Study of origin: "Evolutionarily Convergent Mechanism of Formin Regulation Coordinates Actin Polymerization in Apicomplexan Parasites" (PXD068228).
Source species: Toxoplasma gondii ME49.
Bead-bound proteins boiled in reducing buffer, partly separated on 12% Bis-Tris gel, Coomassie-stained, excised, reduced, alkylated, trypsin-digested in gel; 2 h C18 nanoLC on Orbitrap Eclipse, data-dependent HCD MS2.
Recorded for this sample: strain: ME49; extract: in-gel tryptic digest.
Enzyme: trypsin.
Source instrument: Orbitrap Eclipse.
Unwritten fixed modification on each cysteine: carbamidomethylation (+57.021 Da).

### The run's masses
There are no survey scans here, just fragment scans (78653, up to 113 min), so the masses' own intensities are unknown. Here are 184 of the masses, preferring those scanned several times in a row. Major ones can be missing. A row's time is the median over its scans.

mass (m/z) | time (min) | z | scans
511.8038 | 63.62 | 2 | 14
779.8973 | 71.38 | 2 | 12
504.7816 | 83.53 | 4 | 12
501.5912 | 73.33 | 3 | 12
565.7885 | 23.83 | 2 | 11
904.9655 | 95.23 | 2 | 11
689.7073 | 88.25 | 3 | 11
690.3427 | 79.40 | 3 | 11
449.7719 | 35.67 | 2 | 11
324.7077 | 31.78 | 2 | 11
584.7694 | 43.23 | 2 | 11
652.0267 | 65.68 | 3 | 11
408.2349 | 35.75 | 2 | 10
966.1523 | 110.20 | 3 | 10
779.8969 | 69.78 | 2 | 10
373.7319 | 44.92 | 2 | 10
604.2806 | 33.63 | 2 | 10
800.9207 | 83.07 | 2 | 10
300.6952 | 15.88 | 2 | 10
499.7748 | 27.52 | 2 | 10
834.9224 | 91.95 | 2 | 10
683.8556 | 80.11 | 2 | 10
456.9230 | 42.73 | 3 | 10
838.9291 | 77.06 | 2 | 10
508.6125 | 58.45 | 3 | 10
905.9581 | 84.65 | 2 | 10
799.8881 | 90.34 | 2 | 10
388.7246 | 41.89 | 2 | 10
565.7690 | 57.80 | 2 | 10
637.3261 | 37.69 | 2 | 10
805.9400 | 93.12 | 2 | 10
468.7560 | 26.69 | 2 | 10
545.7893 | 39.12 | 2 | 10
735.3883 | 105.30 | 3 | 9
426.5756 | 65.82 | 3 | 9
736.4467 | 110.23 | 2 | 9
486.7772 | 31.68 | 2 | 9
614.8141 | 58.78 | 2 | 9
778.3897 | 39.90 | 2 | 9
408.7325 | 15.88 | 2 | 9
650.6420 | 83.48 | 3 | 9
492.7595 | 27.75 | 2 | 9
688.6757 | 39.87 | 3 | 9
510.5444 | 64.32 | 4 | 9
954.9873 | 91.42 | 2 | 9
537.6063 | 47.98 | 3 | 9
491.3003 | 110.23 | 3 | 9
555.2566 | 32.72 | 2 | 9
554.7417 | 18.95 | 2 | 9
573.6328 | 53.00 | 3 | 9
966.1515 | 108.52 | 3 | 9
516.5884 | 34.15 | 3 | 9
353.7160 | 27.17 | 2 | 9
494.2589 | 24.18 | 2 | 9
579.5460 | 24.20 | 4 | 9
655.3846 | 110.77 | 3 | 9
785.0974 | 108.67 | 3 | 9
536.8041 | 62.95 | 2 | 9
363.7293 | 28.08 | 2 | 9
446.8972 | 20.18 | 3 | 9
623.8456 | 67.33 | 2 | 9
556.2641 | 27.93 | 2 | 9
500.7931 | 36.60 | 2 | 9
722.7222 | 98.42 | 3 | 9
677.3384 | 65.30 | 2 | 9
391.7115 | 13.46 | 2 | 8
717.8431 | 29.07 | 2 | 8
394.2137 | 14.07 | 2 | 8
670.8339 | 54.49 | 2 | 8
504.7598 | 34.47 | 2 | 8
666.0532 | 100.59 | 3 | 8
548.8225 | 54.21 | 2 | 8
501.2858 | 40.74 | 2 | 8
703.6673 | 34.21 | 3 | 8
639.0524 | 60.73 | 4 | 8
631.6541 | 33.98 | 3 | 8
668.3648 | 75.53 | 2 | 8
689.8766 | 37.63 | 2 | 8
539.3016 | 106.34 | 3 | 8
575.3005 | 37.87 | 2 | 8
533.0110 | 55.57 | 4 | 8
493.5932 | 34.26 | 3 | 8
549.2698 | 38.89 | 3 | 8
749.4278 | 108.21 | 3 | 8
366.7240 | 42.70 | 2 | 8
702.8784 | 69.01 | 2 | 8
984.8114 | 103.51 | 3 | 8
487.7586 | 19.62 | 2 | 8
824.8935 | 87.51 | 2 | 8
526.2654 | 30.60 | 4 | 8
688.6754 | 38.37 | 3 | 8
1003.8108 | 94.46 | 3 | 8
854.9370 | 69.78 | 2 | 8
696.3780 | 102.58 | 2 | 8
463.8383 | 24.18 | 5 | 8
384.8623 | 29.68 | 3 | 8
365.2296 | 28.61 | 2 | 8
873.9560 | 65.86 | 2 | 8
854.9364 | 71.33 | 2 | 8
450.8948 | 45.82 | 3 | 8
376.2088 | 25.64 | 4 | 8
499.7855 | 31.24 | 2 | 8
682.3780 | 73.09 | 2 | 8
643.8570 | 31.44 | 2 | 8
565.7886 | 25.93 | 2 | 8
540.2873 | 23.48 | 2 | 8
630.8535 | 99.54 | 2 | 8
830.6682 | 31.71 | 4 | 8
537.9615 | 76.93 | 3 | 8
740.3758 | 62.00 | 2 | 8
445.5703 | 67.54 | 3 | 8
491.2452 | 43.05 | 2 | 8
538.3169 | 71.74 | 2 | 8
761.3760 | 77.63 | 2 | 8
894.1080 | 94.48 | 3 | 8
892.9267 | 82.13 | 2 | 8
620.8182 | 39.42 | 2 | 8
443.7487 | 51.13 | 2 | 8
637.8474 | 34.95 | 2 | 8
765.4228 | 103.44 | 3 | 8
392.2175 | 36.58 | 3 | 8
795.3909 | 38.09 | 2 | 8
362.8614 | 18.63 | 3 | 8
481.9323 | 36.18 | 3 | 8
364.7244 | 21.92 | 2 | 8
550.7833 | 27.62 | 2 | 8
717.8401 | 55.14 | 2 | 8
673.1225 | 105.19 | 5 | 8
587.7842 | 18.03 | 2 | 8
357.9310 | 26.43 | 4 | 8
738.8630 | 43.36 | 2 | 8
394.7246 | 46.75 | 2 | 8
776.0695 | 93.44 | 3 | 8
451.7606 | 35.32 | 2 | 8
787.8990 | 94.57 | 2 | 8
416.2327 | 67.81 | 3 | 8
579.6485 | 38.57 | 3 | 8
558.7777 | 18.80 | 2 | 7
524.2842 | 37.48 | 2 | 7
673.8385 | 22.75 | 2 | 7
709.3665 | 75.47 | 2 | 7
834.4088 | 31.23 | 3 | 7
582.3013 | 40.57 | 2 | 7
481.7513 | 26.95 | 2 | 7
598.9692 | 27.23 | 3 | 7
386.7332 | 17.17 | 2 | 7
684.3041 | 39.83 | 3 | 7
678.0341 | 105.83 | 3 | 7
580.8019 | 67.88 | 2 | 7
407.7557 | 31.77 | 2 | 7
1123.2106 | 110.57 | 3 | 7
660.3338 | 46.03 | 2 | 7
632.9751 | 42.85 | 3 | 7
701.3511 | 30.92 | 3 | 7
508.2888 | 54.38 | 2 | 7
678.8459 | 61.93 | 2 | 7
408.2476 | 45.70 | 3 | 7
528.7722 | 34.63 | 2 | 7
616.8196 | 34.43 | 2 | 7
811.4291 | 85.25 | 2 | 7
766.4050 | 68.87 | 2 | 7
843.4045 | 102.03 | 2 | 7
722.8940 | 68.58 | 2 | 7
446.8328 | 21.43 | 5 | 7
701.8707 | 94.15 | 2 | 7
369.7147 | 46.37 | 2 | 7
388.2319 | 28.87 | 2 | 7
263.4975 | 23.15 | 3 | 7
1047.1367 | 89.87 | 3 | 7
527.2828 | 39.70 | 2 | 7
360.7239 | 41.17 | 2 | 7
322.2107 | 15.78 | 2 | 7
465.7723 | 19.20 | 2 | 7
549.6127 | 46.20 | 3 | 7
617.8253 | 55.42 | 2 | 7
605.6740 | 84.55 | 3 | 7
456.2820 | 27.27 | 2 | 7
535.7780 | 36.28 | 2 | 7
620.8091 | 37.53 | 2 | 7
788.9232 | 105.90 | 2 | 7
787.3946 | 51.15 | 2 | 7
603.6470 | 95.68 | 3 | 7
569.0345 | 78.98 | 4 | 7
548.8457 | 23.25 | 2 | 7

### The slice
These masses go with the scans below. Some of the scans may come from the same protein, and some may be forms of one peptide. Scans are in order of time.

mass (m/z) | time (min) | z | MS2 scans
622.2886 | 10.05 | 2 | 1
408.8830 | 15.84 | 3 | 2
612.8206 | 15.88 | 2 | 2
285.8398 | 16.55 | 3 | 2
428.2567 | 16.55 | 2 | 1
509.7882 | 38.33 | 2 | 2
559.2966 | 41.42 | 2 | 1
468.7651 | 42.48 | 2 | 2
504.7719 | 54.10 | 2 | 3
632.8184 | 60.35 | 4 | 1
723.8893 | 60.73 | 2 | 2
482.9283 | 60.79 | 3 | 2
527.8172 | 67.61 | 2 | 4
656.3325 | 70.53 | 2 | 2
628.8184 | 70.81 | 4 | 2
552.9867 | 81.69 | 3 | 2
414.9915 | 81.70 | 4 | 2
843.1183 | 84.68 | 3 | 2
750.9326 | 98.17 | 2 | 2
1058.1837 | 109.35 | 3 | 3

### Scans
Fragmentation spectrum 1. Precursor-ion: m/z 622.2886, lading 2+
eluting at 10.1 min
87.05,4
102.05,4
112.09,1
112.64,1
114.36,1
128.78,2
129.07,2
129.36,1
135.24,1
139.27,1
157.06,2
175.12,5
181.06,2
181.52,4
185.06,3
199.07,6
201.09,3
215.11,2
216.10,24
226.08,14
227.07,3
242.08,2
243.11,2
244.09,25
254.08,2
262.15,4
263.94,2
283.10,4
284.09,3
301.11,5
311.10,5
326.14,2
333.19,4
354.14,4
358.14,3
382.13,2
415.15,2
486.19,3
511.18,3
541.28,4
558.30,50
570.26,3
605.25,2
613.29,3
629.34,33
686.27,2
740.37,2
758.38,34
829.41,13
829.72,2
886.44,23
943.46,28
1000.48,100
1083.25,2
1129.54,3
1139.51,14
Assignments: y1 at 175.12, y2 at 262.15, y3 at 333.19, y5 at 558.30, y6 at 629.34, y7 at 758.38, y8 at 829.41, y9 at 886.44, y10 at 943.46, y11 at 1000.48, y12 at 1129.54, b2 at 244.09, b3 at 301.11, b4 at 358.14, b5 at 415.15, b6 at 486.19, b8 at 686.27, y5-NH3 at 541.28, y7-H2O at 740.37, b2-H2O at 226.08, b2-NH3 at 227.07, b3-H2O at 283.10, b3-NH3 at 284.09, a1 at 87.05, a2 at 216.10, precursor-H2O(2+) at 613.29, int(GA) at 129.07, int(AE) at 201.09, int(GGGA) at 243.11, imm(E) at 102.05, imm(R-NH3) at 112.09
Match: NEGGGAEAPQASR
Match probability: 99%
From: Activating signal cointegrator 1 complex subunit 3 family 1 ASCC3L1, putative (TGME49_223390, S8G5E6)

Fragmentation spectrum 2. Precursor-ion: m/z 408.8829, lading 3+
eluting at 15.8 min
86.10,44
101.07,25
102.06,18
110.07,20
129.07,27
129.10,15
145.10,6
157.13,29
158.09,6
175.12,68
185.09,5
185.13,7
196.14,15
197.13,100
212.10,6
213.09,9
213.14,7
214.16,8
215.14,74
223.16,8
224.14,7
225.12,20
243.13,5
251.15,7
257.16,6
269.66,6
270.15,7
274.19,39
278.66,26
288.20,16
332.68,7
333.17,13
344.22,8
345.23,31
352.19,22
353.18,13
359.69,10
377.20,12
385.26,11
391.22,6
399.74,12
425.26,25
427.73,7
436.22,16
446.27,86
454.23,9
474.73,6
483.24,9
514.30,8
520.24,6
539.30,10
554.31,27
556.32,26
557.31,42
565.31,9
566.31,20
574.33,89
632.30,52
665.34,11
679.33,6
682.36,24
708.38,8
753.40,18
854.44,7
Assignments: y1 at 175.12, y2 at 288.20, y3 at 425.26, y3(2+) at 213.14, y4 at 554.31, y5 at 682.36, y6 at 753.40, y6(2+) at 377.20, y7 at 854.44, y7(2+) at 427.73, y1-NH3 at 158.09, y5-NH3 at 665.34, y5-H2O(2+) at 332.68, y5-NH3(2+) at 333.17, y8-H2O(2+) at 483.24, b2-H2O at 224.14, b2-NH3 at 225.12, b3-H2O at 353.18, b4-H2O at 454.23, a1 at 101.07, a2 at 214.16, imm(L/I) at 86.10, imm(E) at 102.06, imm(H) at 110.07
Match: QIETAQEHIR
Match probability: 99%
From: Activating signal cointegrator 1 complex subunit 3 family 1 ASCC3L1, putative (TGME49_223390, S8G5E6)

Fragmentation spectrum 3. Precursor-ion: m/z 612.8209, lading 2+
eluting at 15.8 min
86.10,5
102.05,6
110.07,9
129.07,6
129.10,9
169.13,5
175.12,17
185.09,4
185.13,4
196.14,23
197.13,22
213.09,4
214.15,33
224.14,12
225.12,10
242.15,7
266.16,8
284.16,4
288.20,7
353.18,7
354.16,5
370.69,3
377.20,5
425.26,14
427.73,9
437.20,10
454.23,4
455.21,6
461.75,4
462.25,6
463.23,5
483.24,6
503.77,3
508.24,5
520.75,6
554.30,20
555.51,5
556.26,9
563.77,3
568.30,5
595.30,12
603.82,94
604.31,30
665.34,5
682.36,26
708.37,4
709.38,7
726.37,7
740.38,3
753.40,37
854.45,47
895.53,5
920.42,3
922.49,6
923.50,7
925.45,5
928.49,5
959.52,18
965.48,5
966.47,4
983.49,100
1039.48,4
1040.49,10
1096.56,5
The same neutral mass as scan 2, at another charge and at about the same time. The peaks in common include that scan's y2, y3, y4, y5, y6, y6(2+), y7 and y7(2+).
Assignments: y1 at 175.12, y2 at 288.20, y3 at 425.26, y4 at 554.30, y5 at 682.36, y6 at 753.40, y6(2+) at 377.20, y7 at 854.45, y7(2+) at 427.73, y8 at 983.49, y9 at 1096.56, b2 at 242.15, y5-NH3 at 665.34, y8-H2O at 965.48, y8-NH3 at 966.47, y8-H2O(2+) at 483.24, b2-H2O at 224.14, b2-NH3 at 225.12, b3-H2O at 353.18, b3-NH3 at 354.16, b4-H2O at 454.23, b4-NH3 at 455.21, b8-NH3 at 920.42, a2 at 214.15, precursor-H2O(2+) at 603.82, precursor-NH3(2+) at 604.31, imm(L/I) at 86.10, imm(E) at 102.05, imm(H) at 110.07
Match: QIETAQEHIR
Match probability: 99%
From: Activating signal cointegrator 1 complex subunit 3 family 1 ASCC3L1, putative (TGME49_223390, S8G5E6)

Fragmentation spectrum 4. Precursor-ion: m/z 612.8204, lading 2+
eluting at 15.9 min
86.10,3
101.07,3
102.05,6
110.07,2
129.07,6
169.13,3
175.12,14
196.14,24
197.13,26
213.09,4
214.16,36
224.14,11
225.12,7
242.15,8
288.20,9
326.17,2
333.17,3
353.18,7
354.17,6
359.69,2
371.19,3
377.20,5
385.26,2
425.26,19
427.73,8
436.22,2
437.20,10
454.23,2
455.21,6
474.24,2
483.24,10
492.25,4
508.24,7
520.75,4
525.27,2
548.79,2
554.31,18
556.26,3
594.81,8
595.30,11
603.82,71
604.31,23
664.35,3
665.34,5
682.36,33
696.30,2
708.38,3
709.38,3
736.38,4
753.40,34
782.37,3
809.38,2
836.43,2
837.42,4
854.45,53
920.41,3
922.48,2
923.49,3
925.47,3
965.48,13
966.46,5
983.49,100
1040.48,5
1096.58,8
The same neutral mass as scan 2, at another charge and at about the same time. Recurring here: scan 2's y2, y3, y4, y5, y6, y6(2+), y7 and y7(2+).
Assignments: y1 at 175.12, y2 at 288.20, y3 at 425.26, y4 at 554.31, y5 at 682.36, y6 at 753.40, y6(2+) at 377.20, y7 at 854.45, y7(2+) at 427.73, y8 at 983.49, y8(2+) at 492.25, y9 at 1096.58, y9(2+) at 548.79, b2 at 242.15, b3 at 371.19, y5-H2O at 664.35, y5-NH3 at 665.34, y5-NH3(2+) at 333.17, y6-NH3 at 736.38, y7-H2O at 836.43, y7-NH3 at 837.42, y8-H2O at 965.48, y8-NH3 at 966.46, y8-H2O(2+) at 483.24, b2-H2O at 224.14, b2-NH3 at 225.12, b3-H2O at 353.18, b3-NH3 at 354.17, b4-H2O at 454.23, b4-NH3 at 455.21, b5-H2O at 525.27, b7-H2O at 782.37, b8-NH3 at 920.41, a1 at 101.07, a2 at 214.16, precursor-H2O(2+) at 603.82, precursor-NH3(2+) at 604.31, imm(L/I) at 86.10, imm(E) at 102.05, imm(H) at 110.07
Match: QIETAQEHIR
Match probability: 99%
From: Activating signal cointegrator 1 complex subunit 3 family 1 ASCC3L1, putative (TGME49_223390, S8G5E6)

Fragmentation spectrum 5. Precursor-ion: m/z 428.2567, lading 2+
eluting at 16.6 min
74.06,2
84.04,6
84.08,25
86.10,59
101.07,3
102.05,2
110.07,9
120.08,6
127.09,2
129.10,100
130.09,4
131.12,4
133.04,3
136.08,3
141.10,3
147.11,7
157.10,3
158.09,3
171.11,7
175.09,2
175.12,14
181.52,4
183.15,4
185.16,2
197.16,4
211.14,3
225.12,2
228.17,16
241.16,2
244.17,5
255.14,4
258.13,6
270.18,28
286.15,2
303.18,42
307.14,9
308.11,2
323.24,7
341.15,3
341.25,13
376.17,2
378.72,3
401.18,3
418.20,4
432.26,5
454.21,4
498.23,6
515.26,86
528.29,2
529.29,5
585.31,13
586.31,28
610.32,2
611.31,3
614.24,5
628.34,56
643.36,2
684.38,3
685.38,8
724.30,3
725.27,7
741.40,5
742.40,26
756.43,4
Assignments: y1 at 175.12, y3 at 303.18, y4 at 418.20, y5 at 515.26, y5(2+) at 258.13, y6 at 628.34, y7 at 756.43, y7(2+) at 378.72, b2 at 228.17, b3 at 341.25, y1-NH3 at 158.09, y3-NH3 at 286.15, y4-NH3 at 401.18, y5-NH3 at 498.23, y6-NH3 at 611.31, b2-NH3 at 211.14, b3-H2O at 323.24, int(PDGA) at 341.15, imm(K-NH3) at 84.08, imm(L/I) at 86.10
Match: VKLPDGAR
Match probability: 99%
From: Activating signal cointegrator 1 complex subunit 3 family 1 ASCC3L1, putative (TGME49_223390, S8G5E6)
Probably co-isolated: IGVGGAQPR (2+), giving b2 at 171.11, b3 at 270.18, y5 at 528.29, y6 at 585.31, y7 at 684.38, y8 at 741.40

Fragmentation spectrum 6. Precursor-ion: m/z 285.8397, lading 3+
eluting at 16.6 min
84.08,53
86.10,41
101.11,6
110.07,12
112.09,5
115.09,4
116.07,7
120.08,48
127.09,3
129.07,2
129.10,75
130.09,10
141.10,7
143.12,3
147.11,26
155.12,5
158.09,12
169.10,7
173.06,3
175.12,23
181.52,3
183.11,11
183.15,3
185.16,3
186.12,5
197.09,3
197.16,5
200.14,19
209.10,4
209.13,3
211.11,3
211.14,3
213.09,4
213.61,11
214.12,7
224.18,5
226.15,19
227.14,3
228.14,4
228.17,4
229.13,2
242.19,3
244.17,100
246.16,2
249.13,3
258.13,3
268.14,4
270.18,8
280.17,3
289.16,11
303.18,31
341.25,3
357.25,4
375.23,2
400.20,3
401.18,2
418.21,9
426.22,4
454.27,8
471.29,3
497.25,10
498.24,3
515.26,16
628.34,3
Same neutral mass as scan 5, at another charge and at about the same time. Recurring here: scan 5's b2, b3, y1, y3, y4, y5, y5(2+) and y6.
Assignments: y1 at 175.12, y2 at 246.16, y3 at 303.18, y4 at 418.21, y5 at 515.26, y5(2+) at 258.13, y6 at 628.34, b2 at 228.17, b3 at 341.25, y1-NH3 at 158.09, y2-NH3 at 229.13, y4-H2O at 400.20, y4-NH3 at 401.18, y5-H2O(2+) at 249.13, b2-NH3 at 211.14, precursor-NH3(3+) at 280.17, int(KLPD) at 454.27, imm(K-NH3) at 84.08, imm(L/I) at 86.10, imm(K) at 101.11, imm(R-NH3) at 112.09
Match: VKLPDGAR
Match probability: 99%
From: Activating signal cointegrator 1 complex subunit 3 family 1 ASCC3L1, putative (TGME49_223390, S8G5E6)

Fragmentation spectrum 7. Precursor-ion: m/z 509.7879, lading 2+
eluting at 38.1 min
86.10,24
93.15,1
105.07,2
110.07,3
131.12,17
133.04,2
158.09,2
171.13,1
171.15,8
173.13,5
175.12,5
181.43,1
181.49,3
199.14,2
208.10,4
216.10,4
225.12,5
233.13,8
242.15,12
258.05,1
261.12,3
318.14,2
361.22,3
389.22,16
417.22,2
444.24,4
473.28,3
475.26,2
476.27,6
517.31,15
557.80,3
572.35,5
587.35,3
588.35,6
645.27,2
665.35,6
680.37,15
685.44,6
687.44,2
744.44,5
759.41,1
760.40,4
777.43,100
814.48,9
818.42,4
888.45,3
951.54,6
Assignments: y1 at 175.12, y3 at 361.22, y5 at 517.31, y6 at 680.37, y7 at 777.43, y7(2+) at 389.22, b2 at 242.15, y1-NH3 at 158.09, y7-H2O at 759.41, y7-NH3 at 760.40, y8-NH3 at 888.45, y8-H2O(2+) at 444.24, b2-NH3 at 225.12, int(PY-CO) at 233.13, int(PY) at 261.12, int(PYG) at 318.14, int(PYGV) at 417.22, imm(L/I) at 86.10
Match: LQPYGVSVR
Match probability: 99%
From: Activating signal cointegrator 1 complex subunit 3 family 1 ASCC3L1, putative (TGME49_223390, S8G5E6)

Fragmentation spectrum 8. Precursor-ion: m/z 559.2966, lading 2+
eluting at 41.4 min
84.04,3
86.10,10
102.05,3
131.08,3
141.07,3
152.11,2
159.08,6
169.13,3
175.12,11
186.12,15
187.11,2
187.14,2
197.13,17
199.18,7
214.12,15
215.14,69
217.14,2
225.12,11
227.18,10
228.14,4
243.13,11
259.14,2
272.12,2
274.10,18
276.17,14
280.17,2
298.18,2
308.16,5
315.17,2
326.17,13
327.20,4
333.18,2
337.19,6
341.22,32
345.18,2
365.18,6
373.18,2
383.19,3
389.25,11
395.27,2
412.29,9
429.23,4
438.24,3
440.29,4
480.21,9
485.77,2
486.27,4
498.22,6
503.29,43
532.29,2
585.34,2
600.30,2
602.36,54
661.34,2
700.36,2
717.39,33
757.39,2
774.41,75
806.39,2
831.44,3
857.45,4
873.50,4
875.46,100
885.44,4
Assignments: y1 at 175.12, y2 at 276.17, y3 at 389.25, y4 at 503.29, y5 at 602.36, y6 at 717.39, y7 at 774.41, y8 at 875.46, y8(2+) at 438.24, b2 at 243.13, y2-NH3 at 259.14, y4-NH3 at 486.27, y5-NH3 at 585.34, y6-NH3 at 700.36, y7-NH3 at 757.39, y8-H2O at 857.45, y8-H2O(2+) at 429.23, y9-H2O(2+) at 485.77, b2-H2O at 225.12, b3-H2O at 326.17, b4-H2O at 383.19, b5-H2O at 498.22, a1 at 102.05, a2 at 215.14, int(TG-CO) at 131.08, int(TG-H2O) at 141.07, int(TG) at 159.08, int(VN-CO) at 186.12, int(VN) at 214.12, int(NL) at 228.14, int(TGD) at 274.10, int(VNL) at 327.20, int(TGDV) at 373.18, imm(E-H2O) at 84.04, imm(L/I) at 86.10
Match: ELTGDVNLTR
Match probability: 99%
From: Activating signal cointegrator 1 complex subunit 3 family 1 ASCC3L1, putative (TGME49_223390, S8G5E6)

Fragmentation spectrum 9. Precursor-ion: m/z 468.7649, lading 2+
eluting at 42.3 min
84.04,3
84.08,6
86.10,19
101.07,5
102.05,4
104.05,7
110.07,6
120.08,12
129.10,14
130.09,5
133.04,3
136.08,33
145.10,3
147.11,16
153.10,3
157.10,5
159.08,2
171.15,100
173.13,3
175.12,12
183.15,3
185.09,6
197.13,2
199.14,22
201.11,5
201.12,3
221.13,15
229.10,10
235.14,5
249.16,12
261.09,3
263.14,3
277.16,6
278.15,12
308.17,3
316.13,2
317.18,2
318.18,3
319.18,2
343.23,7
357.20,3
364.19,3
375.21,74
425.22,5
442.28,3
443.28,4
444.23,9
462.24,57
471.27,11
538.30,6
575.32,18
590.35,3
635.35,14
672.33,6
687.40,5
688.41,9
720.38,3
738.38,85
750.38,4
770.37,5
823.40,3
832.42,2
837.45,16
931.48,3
Assignments: y1 at 147.11, y2 at 278.15, y3 at 375.21, y4 at 462.24, y5 at 575.32, y6 at 738.38, y7 at 837.45, b2 at 199.14, y1-H2O at 129.10, y1-NH3 at 130.09, y3-H2O at 357.20, y4-H2O at 444.23, y6-H2O at 720.38, a2 at 171.15, int(SP-CO) at 157.10, int(IS-CO) at 173.13, int(SP) at 185.09, int(PM-CO) at 201.11, int(IS) at 201.12, int(PM) at 229.10, int(VY-CO) at 235.14, int(YI-CO) at 249.16, int(VY) at 263.14, int(YI) at 277.16, int(SPM) at 316.13, int(YIS) at 364.19, imm(K-NH3) at 84.08, imm(L/I) at 86.10, imm(M) at 104.05, imm(Y) at 136.08
Match: VVYISPMK
Match probability: 99%
From: Activating signal cointegrator 1 complex subunit 3 family 1 ASCC3L1, putative (TGME49_223390, S8G5E6)
Probably co-isolated: SRLNPSDPLSYR (3+), giving y1 at 175.12, y3 at 425.22, b4 at 471.27, y4 at 538.30, y5 at 635.35, y6 at 750.38

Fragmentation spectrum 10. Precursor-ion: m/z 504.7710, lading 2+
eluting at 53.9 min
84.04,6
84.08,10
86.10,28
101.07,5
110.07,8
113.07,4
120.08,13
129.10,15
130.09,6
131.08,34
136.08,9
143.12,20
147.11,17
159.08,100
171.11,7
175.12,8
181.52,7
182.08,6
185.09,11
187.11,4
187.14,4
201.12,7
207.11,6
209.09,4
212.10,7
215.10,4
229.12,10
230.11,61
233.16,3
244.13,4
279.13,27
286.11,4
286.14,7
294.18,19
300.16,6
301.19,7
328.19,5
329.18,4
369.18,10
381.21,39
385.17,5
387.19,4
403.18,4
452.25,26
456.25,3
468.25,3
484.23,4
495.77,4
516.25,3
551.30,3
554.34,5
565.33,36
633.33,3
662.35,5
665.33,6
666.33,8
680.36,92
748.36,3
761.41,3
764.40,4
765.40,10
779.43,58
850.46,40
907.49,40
Assignments: y1 at 147.11, y2 at 294.18, y3 at 381.21, y4 at 452.25, y5 at 565.33, y6 at 680.36, y7 at 779.43, y8 at 850.46, y9 at 907.49, b2 at 159.08, b3 at 230.11, b4 at 329.18, y1-H2O at 129.10, y1-NH3 at 130.09, y6-H2O at 662.35, y7-H2O at 761.41, b3-H2O at 212.10, a2 at 131.08, a4 at 301.19, precursor-H2O(2+) at 495.77, int(AV-CO) at 143.12, int(AV) at 171.11, int(VD-CO) at 187.11, int(DL-CO) at 201.12, int(VD) at 215.10, int(DL) at 229.12, int(AVD) at 286.14, int(DLA) at 300.16, int(VDL) at 328.19, int(DLAS) at 387.19, imm(K-NH3) at 84.08, imm(L/I) at 86.10, imm(F) at 120.08
Match: TGAVDLASFK
Match probability: 99%
From: Activating signal cointegrator 1 complex subunit 3 family 1 ASCC3L1, putative (TGME49_223390, S8G5E6)

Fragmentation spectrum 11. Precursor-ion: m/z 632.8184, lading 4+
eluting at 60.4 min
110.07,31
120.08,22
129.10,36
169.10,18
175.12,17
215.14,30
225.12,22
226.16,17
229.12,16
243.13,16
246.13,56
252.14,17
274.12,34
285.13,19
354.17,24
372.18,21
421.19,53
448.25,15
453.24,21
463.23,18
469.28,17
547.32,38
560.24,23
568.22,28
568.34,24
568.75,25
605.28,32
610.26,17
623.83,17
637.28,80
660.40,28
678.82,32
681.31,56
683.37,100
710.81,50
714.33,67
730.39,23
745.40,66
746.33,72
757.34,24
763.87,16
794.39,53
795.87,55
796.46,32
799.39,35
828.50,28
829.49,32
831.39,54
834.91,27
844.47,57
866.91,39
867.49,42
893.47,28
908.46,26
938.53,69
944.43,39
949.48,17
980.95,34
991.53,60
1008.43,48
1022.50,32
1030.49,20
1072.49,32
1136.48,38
Assignments: y1 at 175.12, y4 at 463.23, y5 at 610.26, y6 at 757.34, y9 at 1008.43, y10 at 1136.48, y10(2+) at 568.75, y11(2+) at 637.28, y12(2+) at 710.81, y13(2+) at 746.33, y14(2+) at 795.87, y15(2+) at 831.39, y16(2+) at 866.91, y18(2+) at 980.95, y19(2+) at 1030.49, b2 at 226.16, b5 at 469.28, b6 at 568.34, b7 at 683.37, b8 at 796.46, b9 at 867.49, b10 at 938.53, y9-CH4SO at 944.43, y10-CH4SO at 1072.49, y10-NH3(2+) at 560.24, y11-CH4SO(2+) at 605.28, y12-CH4SO(2+) at 678.82, y13-CH4SO(2+) at 714.33, y14-CH4SO(2+) at 763.87, y15-CH4SO(2+) at 799.39, y16-CH4SO(2+) at 834.91, int(DL) at 229.12, int(FH) at 285.13, imm(H) at 110.07, imm(F) at 120.08
Match: KPTAAVDLAAVAFHQGGHFM(ox)SNSR
Match probability: 99%
From: Activating signal cointegrator 1 complex subunit 3 family 1 ASCC3L1, putative (TGME49_223390, S8G5E6)
Probably co-isolated: TSVWHDPNEPAIVSVSR (3+), giving y4 at 448.25, y5 at 547.32, y6 at 660.40, y8 at 828.50

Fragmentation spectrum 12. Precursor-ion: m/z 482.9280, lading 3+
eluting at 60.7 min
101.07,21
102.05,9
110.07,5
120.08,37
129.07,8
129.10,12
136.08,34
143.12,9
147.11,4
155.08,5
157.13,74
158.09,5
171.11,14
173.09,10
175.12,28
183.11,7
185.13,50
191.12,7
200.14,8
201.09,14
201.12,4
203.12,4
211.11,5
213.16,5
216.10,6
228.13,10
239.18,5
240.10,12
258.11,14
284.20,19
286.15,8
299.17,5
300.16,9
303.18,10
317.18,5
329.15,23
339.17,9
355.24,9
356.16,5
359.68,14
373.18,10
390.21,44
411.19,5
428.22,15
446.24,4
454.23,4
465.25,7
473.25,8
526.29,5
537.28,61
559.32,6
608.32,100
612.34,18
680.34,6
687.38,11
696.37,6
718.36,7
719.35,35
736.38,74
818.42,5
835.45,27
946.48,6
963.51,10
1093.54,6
Assignments: y1 at 175.12, y2 at 303.18, y3 at 390.21, y4 at 537.28, y5 at 608.32, y6 at 736.38, y7 at 835.45, y8 at 963.51, b2 at 185.13, b3 at 284.20, b4 at 355.24, b6 at 612.34, y1-NH3 at 158.09, y2-NH3 at 286.15, y3-NH3 at 373.18, y6-H2O at 718.36, y6-NH3 at 719.35, y6-H2O(2+) at 359.68, y7-NH3 at 818.42, y8-NH3 at 946.48, y8-H2O(2+) at 473.25, a2 at 157.13, int(VA-CO) at 143.12, int(VA) at 171.11, int(AE-CO) at 173.09, int(QV-CO) at 200.14, int(AE) at 201.09, int(LV) at 213.16, int(SQ) at 216.10, int(QV) at 228.13, int(EQ-H2O) at 240.10, int(EQ) at 258.11, int(VQA) at 299.17, int(VAE) at 300.16, int(AEQ) at 329.15, int(VAEQ) at 428.22, int(VQAF) at 446.24, imm(Q) at 101.07, imm(E) at 102.05, imm(F) at 120.08
Match: ALVAEQVQAFSQR
Match probability: 99%
From: Activating signal cointegrator 1 complex subunit 3 family 1 ASCC3L1, putative (TGME49_223390, S8G5E6)

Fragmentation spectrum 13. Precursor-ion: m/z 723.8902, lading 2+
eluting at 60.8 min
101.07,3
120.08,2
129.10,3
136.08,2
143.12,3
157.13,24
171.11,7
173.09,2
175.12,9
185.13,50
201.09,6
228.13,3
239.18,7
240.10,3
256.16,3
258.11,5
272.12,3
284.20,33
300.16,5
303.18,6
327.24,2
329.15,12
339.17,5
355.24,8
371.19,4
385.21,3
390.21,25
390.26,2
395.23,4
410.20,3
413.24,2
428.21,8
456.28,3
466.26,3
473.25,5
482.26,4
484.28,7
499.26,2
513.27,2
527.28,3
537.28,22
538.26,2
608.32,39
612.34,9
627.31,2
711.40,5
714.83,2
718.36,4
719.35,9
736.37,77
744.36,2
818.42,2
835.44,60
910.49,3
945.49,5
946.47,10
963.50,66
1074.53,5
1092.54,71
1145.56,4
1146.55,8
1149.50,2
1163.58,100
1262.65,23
Same neutral mass as scan 12, at another charge and at about the same time. The peaks in common include that scan's y1, y2, y3, y4, y5, y6, y7 and y8.
Assignments: y1 at 175.12, y2 at 303.18, y3 at 390.21, y4 at 537.28, y5 at 608.32, y6 at 736.37, y7 at 835.44, y8 at 963.50, y8(2+) at 482.26, y9 at 1092.54, y10 at 1163.58, y11 at 1262.65, b2 at 185.13, b3 at 284.20, b4 at 355.24, b5 at 484.28, b6 at 612.34, b7 at 711.40, b9 at 910.49, y6-H2O at 718.36, y6-NH3 at 719.35, y7-NH3 at 818.42, y8-H2O at 945.49, y8-NH3 at 946.47, y8-H2O(2+) at 473.25, y9-H2O at 1074.53, y9-NH3(2+) at 538.26, y10-H2O at 1145.56, y10-NH3 at 1146.55, b5-H2O at 466.26, a2 at 157.13, a4 at 327.24, a5 at 456.28, int(VA-CO) at 143.12, int(VA) at 171.11, int(AE-CO) at 173.09, int(AE) at 201.09, int(QV) at 228.13, int(EQ-H2O) at 240.10, int(EQ) at 258.11, int(VAE) at 300.16, int(AEQ) at 329.15, int(LVAE) at 413.24, int(VAEQ) at 428.21, imm(Q) at 101.07, imm(F) at 120.08
Match: ALVAEQVQAFSQR
Match probability: 99%
From: Activating signal cointegrator 1 complex subunit 3 family 1 ASCC3L1, putative (TGME49_223390, S8G5E6)

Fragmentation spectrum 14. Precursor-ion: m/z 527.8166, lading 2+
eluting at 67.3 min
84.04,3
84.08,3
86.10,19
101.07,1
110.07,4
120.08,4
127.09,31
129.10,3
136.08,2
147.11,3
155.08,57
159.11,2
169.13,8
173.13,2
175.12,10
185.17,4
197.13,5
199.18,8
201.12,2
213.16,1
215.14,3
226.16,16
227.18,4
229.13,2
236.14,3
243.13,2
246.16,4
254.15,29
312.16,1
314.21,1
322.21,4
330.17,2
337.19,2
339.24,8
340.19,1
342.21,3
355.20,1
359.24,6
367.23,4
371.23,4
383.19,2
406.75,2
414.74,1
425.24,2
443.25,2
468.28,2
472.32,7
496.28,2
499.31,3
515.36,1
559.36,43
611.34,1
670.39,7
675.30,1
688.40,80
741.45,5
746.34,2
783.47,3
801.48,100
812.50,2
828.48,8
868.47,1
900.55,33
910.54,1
Assignments: y1 at 175.12, y2 at 246.16, y3 at 359.24, y4 at 472.32, y5 at 559.36, y6 at 688.40, y7 at 801.48, y8 at 900.55, y9(2+) at 499.31, b2 at 155.08, b3 at 254.15, b4 at 367.23, b5 at 496.28, y2-NH3 at 229.13, y3-NH3 at 342.21, y6-H2O at 670.39, y7-H2O at 783.47, b3-H2O at 236.14, a2 at 127.09, a3 at 226.16, a4 at 339.24, a5 at 468.28, int(PV-CO) at 169.13, int(SI-CO) at 173.13, int(VL-CO) at 185.17, int(PV) at 197.13, int(II-CO) at 199.18, int(SI) at 201.12, int(VL) at 213.16, int(LE-CO) at 215.14, int(II) at 227.18, int(LE) at 243.13, int(LES-H2O) at 312.16, int(SII) at 314.21, int(LES) at 330.17, int(LESI) at 443.25, imm(E-H2O) at 84.04, imm(L/I) at 86.10
Match: GPVLESIIAR
Match probability: 99%
From: Activating signal cointegrator 1 complex subunit 3 family 1 ASCC3L1, putative (TGME49_223390, S8G5E6)

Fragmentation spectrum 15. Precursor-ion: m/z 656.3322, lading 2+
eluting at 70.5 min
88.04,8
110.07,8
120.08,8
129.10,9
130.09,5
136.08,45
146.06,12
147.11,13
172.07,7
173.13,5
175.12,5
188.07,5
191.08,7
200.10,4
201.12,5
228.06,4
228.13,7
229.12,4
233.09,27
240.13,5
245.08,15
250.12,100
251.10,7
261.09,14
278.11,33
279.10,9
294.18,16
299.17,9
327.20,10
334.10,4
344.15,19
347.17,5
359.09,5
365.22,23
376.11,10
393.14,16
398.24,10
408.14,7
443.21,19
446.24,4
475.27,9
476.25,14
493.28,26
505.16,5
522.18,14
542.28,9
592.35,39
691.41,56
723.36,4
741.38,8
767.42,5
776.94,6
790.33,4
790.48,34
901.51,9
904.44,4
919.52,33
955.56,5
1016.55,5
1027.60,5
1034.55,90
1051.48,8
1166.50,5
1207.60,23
Assignments: y1 at 147.11, y2 at 294.18, y3 at 365.22, y4 at 493.28, y5 at 592.35, y6 at 691.41, y7 at 790.48, y8 at 919.52, y9 at 1034.55, b2 at 278.11, b3 at 393.14, b4 at 522.18, y1-H2O at 129.10, y1-NH3 at 130.09, y4-H2O at 475.27, y4-NH3 at 476.25, y8-H2O at 901.51, b2-NH3 at 261.09, b3-NH3 at 376.11, b4-NH3 at 505.16, a2 at 250.12, int(QA) at 200.10, int(EV-CO) at 201.12, int(VQ) at 228.13, int(EV) at 229.12, int(DE) at 245.08, int(YD-CO) at 251.10, int(YD) at 279.10, int(VQA) at 299.17, int(VVQ) at 327.20, int(DEV) at 344.15, int(QAF) at 347.17, int(VVQA) at 398.24, int(YDE) at 408.14, int(DEVV) at 443.21, int(VQAF) at 446.24, imm(D) at 88.04, imm(F) at 120.08, imm(Y) at 136.08
Match: NYDEVVVQAFK
Match probability: 99%
From: Activating signal cointegrator 1 complex subunit 3 family 1 ASCC3L1, putative (TGME49_223390, S8G5E6)

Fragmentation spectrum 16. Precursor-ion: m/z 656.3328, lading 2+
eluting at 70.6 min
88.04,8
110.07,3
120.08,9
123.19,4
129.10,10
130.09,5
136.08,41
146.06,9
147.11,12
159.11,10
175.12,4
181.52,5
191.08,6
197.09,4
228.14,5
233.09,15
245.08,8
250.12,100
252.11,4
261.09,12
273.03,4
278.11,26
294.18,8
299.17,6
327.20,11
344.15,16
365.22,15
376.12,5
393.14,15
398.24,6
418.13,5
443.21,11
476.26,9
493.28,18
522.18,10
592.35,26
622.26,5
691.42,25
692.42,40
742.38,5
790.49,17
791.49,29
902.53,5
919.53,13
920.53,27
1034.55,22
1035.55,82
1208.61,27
The same precursor as scan 15 and at about the same time. Shared peaks include that scan's y2, y3, y4, y5, y6, y7, y8 and y9.
Assignments: y1 at 147.11, y2 at 294.18, y3 at 365.22, y4 at 493.28, y5 at 592.35, y6 at 691.42, y7 at 790.49, y8 at 919.53, y9 at 1034.55, b2 at 278.11, b3 at 393.14, b4 at 522.18, y1-H2O at 129.10, y1-NH3 at 130.09, b2-NH3 at 261.09, a2 at 250.12, int(VQ) at 228.14, int(DE) at 245.08, int(VQA) at 299.17, int(VVQ) at 327.20, int(DEV) at 344.15, int(VVQA) at 398.24, int(DEVV) at 443.21, imm(D) at 88.04, imm(F) at 120.08, imm(Y) at 136.08
Match: NYDEVVVQAFK
Match probability: 99%
From: Activating signal cointegrator 1 complex subunit 3 family 1 ASCC3L1, putative (TGME49_223390, S8G5E6)

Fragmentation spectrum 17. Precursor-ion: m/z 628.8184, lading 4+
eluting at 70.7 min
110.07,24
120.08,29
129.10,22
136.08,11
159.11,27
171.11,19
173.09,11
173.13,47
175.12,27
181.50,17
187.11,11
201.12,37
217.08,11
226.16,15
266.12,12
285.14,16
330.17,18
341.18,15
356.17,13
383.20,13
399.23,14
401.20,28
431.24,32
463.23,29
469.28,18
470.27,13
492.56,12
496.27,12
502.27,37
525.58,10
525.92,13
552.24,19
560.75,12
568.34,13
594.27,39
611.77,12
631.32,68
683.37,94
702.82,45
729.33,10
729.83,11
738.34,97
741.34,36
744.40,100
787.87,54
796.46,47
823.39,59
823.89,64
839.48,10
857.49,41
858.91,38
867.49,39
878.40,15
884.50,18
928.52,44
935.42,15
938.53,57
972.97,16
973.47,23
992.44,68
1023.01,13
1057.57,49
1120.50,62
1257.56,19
Relative to scan 11, this peptide measures about 16.00 Da lighter. The peaks in common include that scan's b5, b6, b7, b8, b9, b10, y1 and y4. Moved by the same mass, divided by the ion's charge: that scan's y5 to 594.27, y6 to 741.34, y9 to 992.44, y10 to 1120.50, y10(2+) to 560.75.
Assignments: y1 at 175.12, y4 at 463.23, y5 at 594.27, y6 at 741.34, y7 at 878.40, y8 at 935.42, y9 at 992.44, y10 at 1120.50, y10(2+) at 560.75, y11 at 1257.56, y12(2+) at 702.82, y13(2+) at 738.34, y13(3+) at 492.56, y14(2+) at 787.87, y14(3+) at 525.58, y15(2+) at 823.39, y16(2+) at 858.91, y18(2+) at 972.97, b2 at 226.16, b5 at 469.28, b6 at 568.34, b7 at 683.37, b8 at 796.46, b9 at 867.49, b10 at 938.53, y10-NH3(2+) at 552.24, y13-H2O(2+) at 729.33, y13-NH3(2+) at 729.83, int(AV) at 171.11, int(TA) at 173.09, int(HQ) at 266.12, int(FH) at 285.14, int(PTAA) at 341.18, int(AFH) at 356.17, imm(H) at 110.07, imm(F) at 120.08, y14(3+)+i at 525.92, y15(2+)+i at 823.89, y18(2+)+i at 973.47
Match: KPTAAVDLAAVAFHQGGHFMSNSR
Match probability: 99%
From: Activating signal cointegrator 1 complex subunit 3 family 1 ASCC3L1, putative (TGME49_223390, S8G5E6)

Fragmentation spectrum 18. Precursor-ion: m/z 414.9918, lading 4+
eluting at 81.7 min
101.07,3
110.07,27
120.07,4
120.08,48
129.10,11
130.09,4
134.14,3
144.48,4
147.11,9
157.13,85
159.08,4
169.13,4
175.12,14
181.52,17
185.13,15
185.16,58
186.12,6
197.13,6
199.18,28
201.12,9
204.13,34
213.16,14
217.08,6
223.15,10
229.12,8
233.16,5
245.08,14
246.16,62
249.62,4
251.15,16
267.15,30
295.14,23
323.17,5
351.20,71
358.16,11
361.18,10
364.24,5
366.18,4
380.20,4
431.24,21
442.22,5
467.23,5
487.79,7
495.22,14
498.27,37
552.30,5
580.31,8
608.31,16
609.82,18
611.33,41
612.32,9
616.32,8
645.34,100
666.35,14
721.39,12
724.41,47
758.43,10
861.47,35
Assignments: y1 at 175.12, y2 at 246.16, y3 at 361.18, y4(2+) at 249.62, y5 at 611.33, y6 at 724.41, y7 at 861.47, y7(2+) at 431.24, y8(2+) at 487.79, y9(2+) at 552.30, y10(2+) at 609.82, y11(2+) at 666.35, b2 at 213.16, a2 at 185.16, int(IDE) at 358.16, int(IHL) at 364.24, int(LHD) at 366.18, int(EIH) at 380.20, int(DEIH) at 495.22, imm(H) at 110.07
Match: LVIIDEIHLLHDAR
Match probability: 99%
From: Activating signal cointegrator 1 complex subunit 3 family 1 ASCC3L1, putative (TGME49_223390, S8G5E6)

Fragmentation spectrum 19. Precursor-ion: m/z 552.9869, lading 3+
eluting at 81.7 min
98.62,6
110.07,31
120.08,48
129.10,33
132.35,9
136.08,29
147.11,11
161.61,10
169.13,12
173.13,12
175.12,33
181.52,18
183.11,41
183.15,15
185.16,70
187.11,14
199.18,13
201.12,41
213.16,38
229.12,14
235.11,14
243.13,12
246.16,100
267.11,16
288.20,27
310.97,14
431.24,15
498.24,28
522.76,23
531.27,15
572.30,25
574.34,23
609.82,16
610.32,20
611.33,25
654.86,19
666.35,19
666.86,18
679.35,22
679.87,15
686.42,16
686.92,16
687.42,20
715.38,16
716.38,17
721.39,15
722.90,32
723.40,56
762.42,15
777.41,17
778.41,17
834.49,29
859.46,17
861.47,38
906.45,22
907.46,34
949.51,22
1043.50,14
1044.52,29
Same neutral mass as scan 18, in a different charge state and at about the same time. The peaks in common include scan 18's b2, y1, y2, y5, y7, y7(2+), y10(2+) and y11(2+).
Assignments: y1 at 175.12, y2 at 246.16, y4 at 498.24, y5 at 611.33, y7 at 861.47, y7(2+) at 431.24, y10(2+) at 609.82, y11(2+) at 666.35, y12(2+) at 722.90, b2 at 213.16, a2 at 185.16, imm(H) at 110.07, y10(2+)+i at 610.32, y12(2+)+i at 723.40
Match: LVIIDEIHLLHDAR
Match probability: 99%
From: Activating signal cointegrator 1 complex subunit 3 family 1 ASCC3L1, putative (TGME49_223390, S8G5E6)

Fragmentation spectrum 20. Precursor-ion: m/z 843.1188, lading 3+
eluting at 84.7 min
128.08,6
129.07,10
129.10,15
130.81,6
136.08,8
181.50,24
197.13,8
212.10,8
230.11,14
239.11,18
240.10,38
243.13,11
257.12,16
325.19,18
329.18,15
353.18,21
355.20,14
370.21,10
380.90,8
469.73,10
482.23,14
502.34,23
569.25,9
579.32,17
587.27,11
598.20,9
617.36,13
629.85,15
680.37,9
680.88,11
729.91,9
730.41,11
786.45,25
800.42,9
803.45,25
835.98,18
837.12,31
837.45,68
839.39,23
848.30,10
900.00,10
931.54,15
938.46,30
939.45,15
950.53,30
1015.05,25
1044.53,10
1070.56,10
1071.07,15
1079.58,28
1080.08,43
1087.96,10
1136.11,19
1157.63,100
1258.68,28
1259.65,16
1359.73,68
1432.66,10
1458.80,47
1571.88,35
Assignments: y4 at 502.34, y5 at 617.36, y6 at 803.45, y7 at 931.54, y9 at 1157.63, y9(2+) at 579.32, y10 at 1258.68, y10(2+) at 629.85, y11 at 1359.73, y11(2+) at 680.37, y12 at 1458.80, y12(2+) at 729.91, y13 at 1571.88, y13(2+) at 786.45, y14(2+) at 835.98, y15(2+) at 900.00, y16(2+) at 950.53, y17(2+) at 1015.05, y18(2+) at 1079.58, y19(2+) at 1136.11, b2 at 257.12, b3 at 370.21, y18-H2O(2+) at 1070.56, y18-NH3(2+) at 1071.07, b2-H2O at 239.11, b2-NH3 at 240.10, b3-NH3 at 353.18, b4-NH3 at 482.23, b7-H2O at 839.39, b8-H2O at 938.46, b8-NH3 at 939.45, precursor-H2O(3+) at 837.12, precursor-NH3(3+) at 837.45, int(TQ-H2O) at 212.10, int(TQ) at 230.11, int(IE) at 243.13, int(TQV) at 329.18, int(PEK) at 355.20, y12(2+)+i at 730.41, y18(2+)+i at 1080.08
Match: QQIEETQVIVTTPEKWDIITR
Match probability: 99%
From: Activating signal cointegrator 1 complex subunit 3 family 1 ASCC3L1, putative (TGME49_223390, S8G5E6)

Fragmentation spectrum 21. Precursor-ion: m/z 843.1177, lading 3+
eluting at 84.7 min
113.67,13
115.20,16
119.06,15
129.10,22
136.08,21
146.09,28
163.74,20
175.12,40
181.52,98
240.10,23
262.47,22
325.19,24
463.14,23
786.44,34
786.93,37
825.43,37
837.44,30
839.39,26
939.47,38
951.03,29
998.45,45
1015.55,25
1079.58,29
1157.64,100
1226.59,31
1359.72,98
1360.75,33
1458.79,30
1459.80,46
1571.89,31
Same precursor as scan 20 and at about the same time. The peaks in common include scan 20's y9, y11, y12, y13, y13(2+) and y18(2+).
Assignments: y1 at 175.12, y9 at 1157.64, y11 at 1359.72, y12 at 1458.79, y13 at 1571.89, y13(2+) at 786.44, y18(2+) at 1079.58, b2-NH3 at 240.10, b7-H2O at 839.39, precursor-NH3(3+) at 837.44, y13(2+)+i at 786.93, y12+i at 1459.80
Match: QQIEETQVIVTTPEKWDIITR
Match probability: 90%
From: Activating signal cointegrator 1 complex subunit 3 family 1 ASCC3L1, putative (TGME49_223390, S8G5E6)

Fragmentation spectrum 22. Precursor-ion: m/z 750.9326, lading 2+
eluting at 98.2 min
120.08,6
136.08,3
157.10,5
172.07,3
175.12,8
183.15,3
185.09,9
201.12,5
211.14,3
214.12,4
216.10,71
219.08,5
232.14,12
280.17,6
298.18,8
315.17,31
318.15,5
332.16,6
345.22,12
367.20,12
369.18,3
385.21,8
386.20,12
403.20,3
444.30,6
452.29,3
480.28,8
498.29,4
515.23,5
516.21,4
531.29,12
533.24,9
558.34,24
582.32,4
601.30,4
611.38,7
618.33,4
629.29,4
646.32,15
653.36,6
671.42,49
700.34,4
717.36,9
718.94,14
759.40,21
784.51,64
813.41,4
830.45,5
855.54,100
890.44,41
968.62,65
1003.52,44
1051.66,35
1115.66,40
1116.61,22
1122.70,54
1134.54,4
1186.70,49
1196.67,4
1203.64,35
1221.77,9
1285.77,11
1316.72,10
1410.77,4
Assignments: y1 at 175.12, y2 at 232.14, y3 at 345.22, y4 at 444.30, y5 at 558.34, y6 at 671.42, y7 at 784.51, y8 at 855.54, y9 at 968.62, y10 at 1115.66, y11 at 1186.70, y12 at 1285.77, b2 at 216.10, b3 at 315.17, b4 at 386.20, b5 at 533.24, b6 at 646.32, b7 at 717.36, b8 at 830.45, y10-CH4SO at 1051.66, y11-CH4SO at 1122.70, y12-CH4SO at 1221.77, b4-NH3 at 369.18, b5-H2O at 515.23, b5-NH3 at 516.21, b6-NH3 at 629.29, b7-CH4SO at 653.36, b8-NH3 at 813.41, a6 at 618.33, precursor-CH4SO(2+) at 718.94, int(NV) at 214.12, int(AM(ox)) at 219.08, int(VAM(ox)) at 318.15, int(AM(ox)L) at 332.16, int(AM(ox)LA) at 403.20
Match: TNVAM(ox)LAILNVIGR
Match probability: 99%
From: Activating signal cointegrator 1 complex subunit 3 family 1 ASCC3L1, putative (TGME49_223390, S8G5E6)

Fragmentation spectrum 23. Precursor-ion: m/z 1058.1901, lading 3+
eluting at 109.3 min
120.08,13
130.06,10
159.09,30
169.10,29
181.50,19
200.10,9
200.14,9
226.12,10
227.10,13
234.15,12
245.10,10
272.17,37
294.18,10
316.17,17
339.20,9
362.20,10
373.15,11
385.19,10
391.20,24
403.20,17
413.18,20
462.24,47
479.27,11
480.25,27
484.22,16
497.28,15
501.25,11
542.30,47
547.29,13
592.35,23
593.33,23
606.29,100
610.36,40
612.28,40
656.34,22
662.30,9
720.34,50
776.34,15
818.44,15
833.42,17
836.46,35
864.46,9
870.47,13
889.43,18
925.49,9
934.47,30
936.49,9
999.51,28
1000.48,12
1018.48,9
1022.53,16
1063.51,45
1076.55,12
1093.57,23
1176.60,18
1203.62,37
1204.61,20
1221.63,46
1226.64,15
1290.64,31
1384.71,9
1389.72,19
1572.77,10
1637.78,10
Assignments: y2 at 234.15, y3 at 362.20, y5 at 606.29, y6 at 720.34, y7 at 833.42, y8 at 934.47, y9 at 1063.51, y10 at 1176.60, y11 at 1290.64, b2 at 226.12, b3 at 339.20, b5 at 497.28, b6 at 610.36, b8 at 836.46, b9 at 1022.53, b10 at 1093.57, b11 at 1221.63, b13 at 1389.72, y5-CH4SO at 542.30, y6-CH4SO at 656.34, y8-CH4SO at 870.47, y9-CH4SO at 999.51, y11-CH4SO at 1226.64, y14-CH4SO at 1572.77, b5-H2O at 479.27, b5-NH3 at 480.25, b6-H2O at 592.35, b6-NH3 at 593.33, b8-H2O at 818.44, b10-NH3 at 1076.55, b11-H2O at 1203.62, b11-NH3 at 1204.61, int(PA) at 169.10, int(AQ) at 200.10, int(PE) at 227.10, int(PM(ox)) at 245.10, int(PAF) at 316.17, int(PM(ox)Q) at 373.15, int(PAFS) at 403.20, int(PEW) at 413.18, int(PEWA) at 484.22, int(PEWAQ) at 612.28, int(PAFSCV) at 662.30, imm(F) at 120.08, imm(W) at 159.09
Match: QPISALPEWAQPAFSCVNIETLNPM(ox)QSK
Match probability: 99%
From: Activating signal cointegrator 1 complex subunit 3 family 1 ASCC3L1, putative (TGME49_223390, S8G5E6)

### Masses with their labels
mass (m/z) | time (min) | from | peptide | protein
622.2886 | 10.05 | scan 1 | NEGGGAEAPQASR | Activating signal cointegrator 1 complex subunit 3 family 1 ASCC3L1, putative (S8G5E6)
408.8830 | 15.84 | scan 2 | QIETAQEHIR | Activating signal cointegrator 1 complex subunit 3 family 1 ASCC3L1, putative (S8G5E6)
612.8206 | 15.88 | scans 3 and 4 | QIETAQEHIR | Activating signal cointegrator 1 complex subunit 3 family 1 ASCC3L1, putative (S8G5E6)
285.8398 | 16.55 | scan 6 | VKLPDGAR | Activating signal cointegrator 1 complex subunit 3 family 1 ASCC3L1, putative (S8G5E6)
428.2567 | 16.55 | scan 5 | VKLPDGAR | Activating signal cointegrator 1 complex subunit 3 family 1 ASCC3L1, putative (S8G5E6)
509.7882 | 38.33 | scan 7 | LQPYGVSVR | Activating signal cointegrator 1 complex subunit 3 family 1 ASCC3L1, putative (S8G5E6)
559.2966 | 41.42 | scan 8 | ELTGDVNLTR | Activating signal cointegrator 1 complex subunit 3 family 1 ASCC3L1, putative (S8G5E6)
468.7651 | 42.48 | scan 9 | VVYISPMK | Activating signal cointegrator 1 complex subunit 3 family 1 ASCC3L1, putative (S8G5E6)
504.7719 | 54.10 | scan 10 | TGAVDLASFK | Activating signal cointegrator 1 complex subunit 3 family 1 ASCC3L1, putative (S8G5E6)
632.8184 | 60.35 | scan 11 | KPTAAVDLAAVAFHQGGHFM(ox)SNSR | Activating signal cointegrator 1 complex subunit 3 family 1 ASCC3L1, putative (S8G5E6)
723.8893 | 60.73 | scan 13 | ALVAEQVQAFSQR | Activating signal cointegrator 1 complex subunit 3 family 1 ASCC3L1, putative (S8G5E6)
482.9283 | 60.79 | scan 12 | ALVAEQVQAFSQR | Activating signal cointegrator 1 complex subunit 3 family 1 ASCC3L1, putative (S8G5E6)
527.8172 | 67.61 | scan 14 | GPVLESIIAR | Activating signal cointegrator 1 complex subunit 3 family 1 ASCC3L1, putative (S8G5E6)
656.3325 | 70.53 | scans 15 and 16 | NYDEVVVQAFK | Activating signal cointegrator 1 complex subunit 3 family 1 ASCC3L1, putative (S8G5E6)
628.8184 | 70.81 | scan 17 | KPTAAVDLAAVAFHQGGHFMSNSR | Activating signal cointegrator 1 complex subunit 3 family 1 ASCC3L1, putative (S8G5E6)
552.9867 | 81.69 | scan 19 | LVIIDEIHLLHDAR | Activating signal cointegrator 1 complex subunit 3 family 1 ASCC3L1, putative (S8G5E6)
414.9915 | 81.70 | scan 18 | LVIIDEIHLLHDAR | Activating signal cointegrator 1 complex subunit 3 family 1 ASCC3L1, putative (S8G5E6)
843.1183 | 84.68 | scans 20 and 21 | QQIEETQVIVTTPEKWDIITR | Activating signal cointegrator 1 complex subunit 3 family 1 ASCC3L1, putative (S8G5E6)
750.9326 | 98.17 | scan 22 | TNVAM(ox)LAILNVIGR | Activating signal cointegrator 1 complex subunit 3 family 1 ASCC3L1, putative (S8G5E6)
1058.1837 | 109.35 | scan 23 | QPISALPEWAQPAFSCVNIETLNPM(ox)QSK | Activating signal cointegrator 1 complex subunit 3 family 1 ASCC3L1, putative (S8G5E6)

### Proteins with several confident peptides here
- Scans 1, 2, 3, 4, 5, 6, 7, 8, 9, 10, 11, 12, 13, 14, 15, 16, 17, 18, 19, 20, 21, 22 and 23: 15 peptides of Activating signal cointegrator 1 complex subunit 3 family 1 ASCC3L1, putative (TGME49_223390, S8G5E6). These scans cover residues 439-451, 455-486, 492-502, 512-539, 563-576, 582-652, 665-688 and 692-701 of its 2207 residues.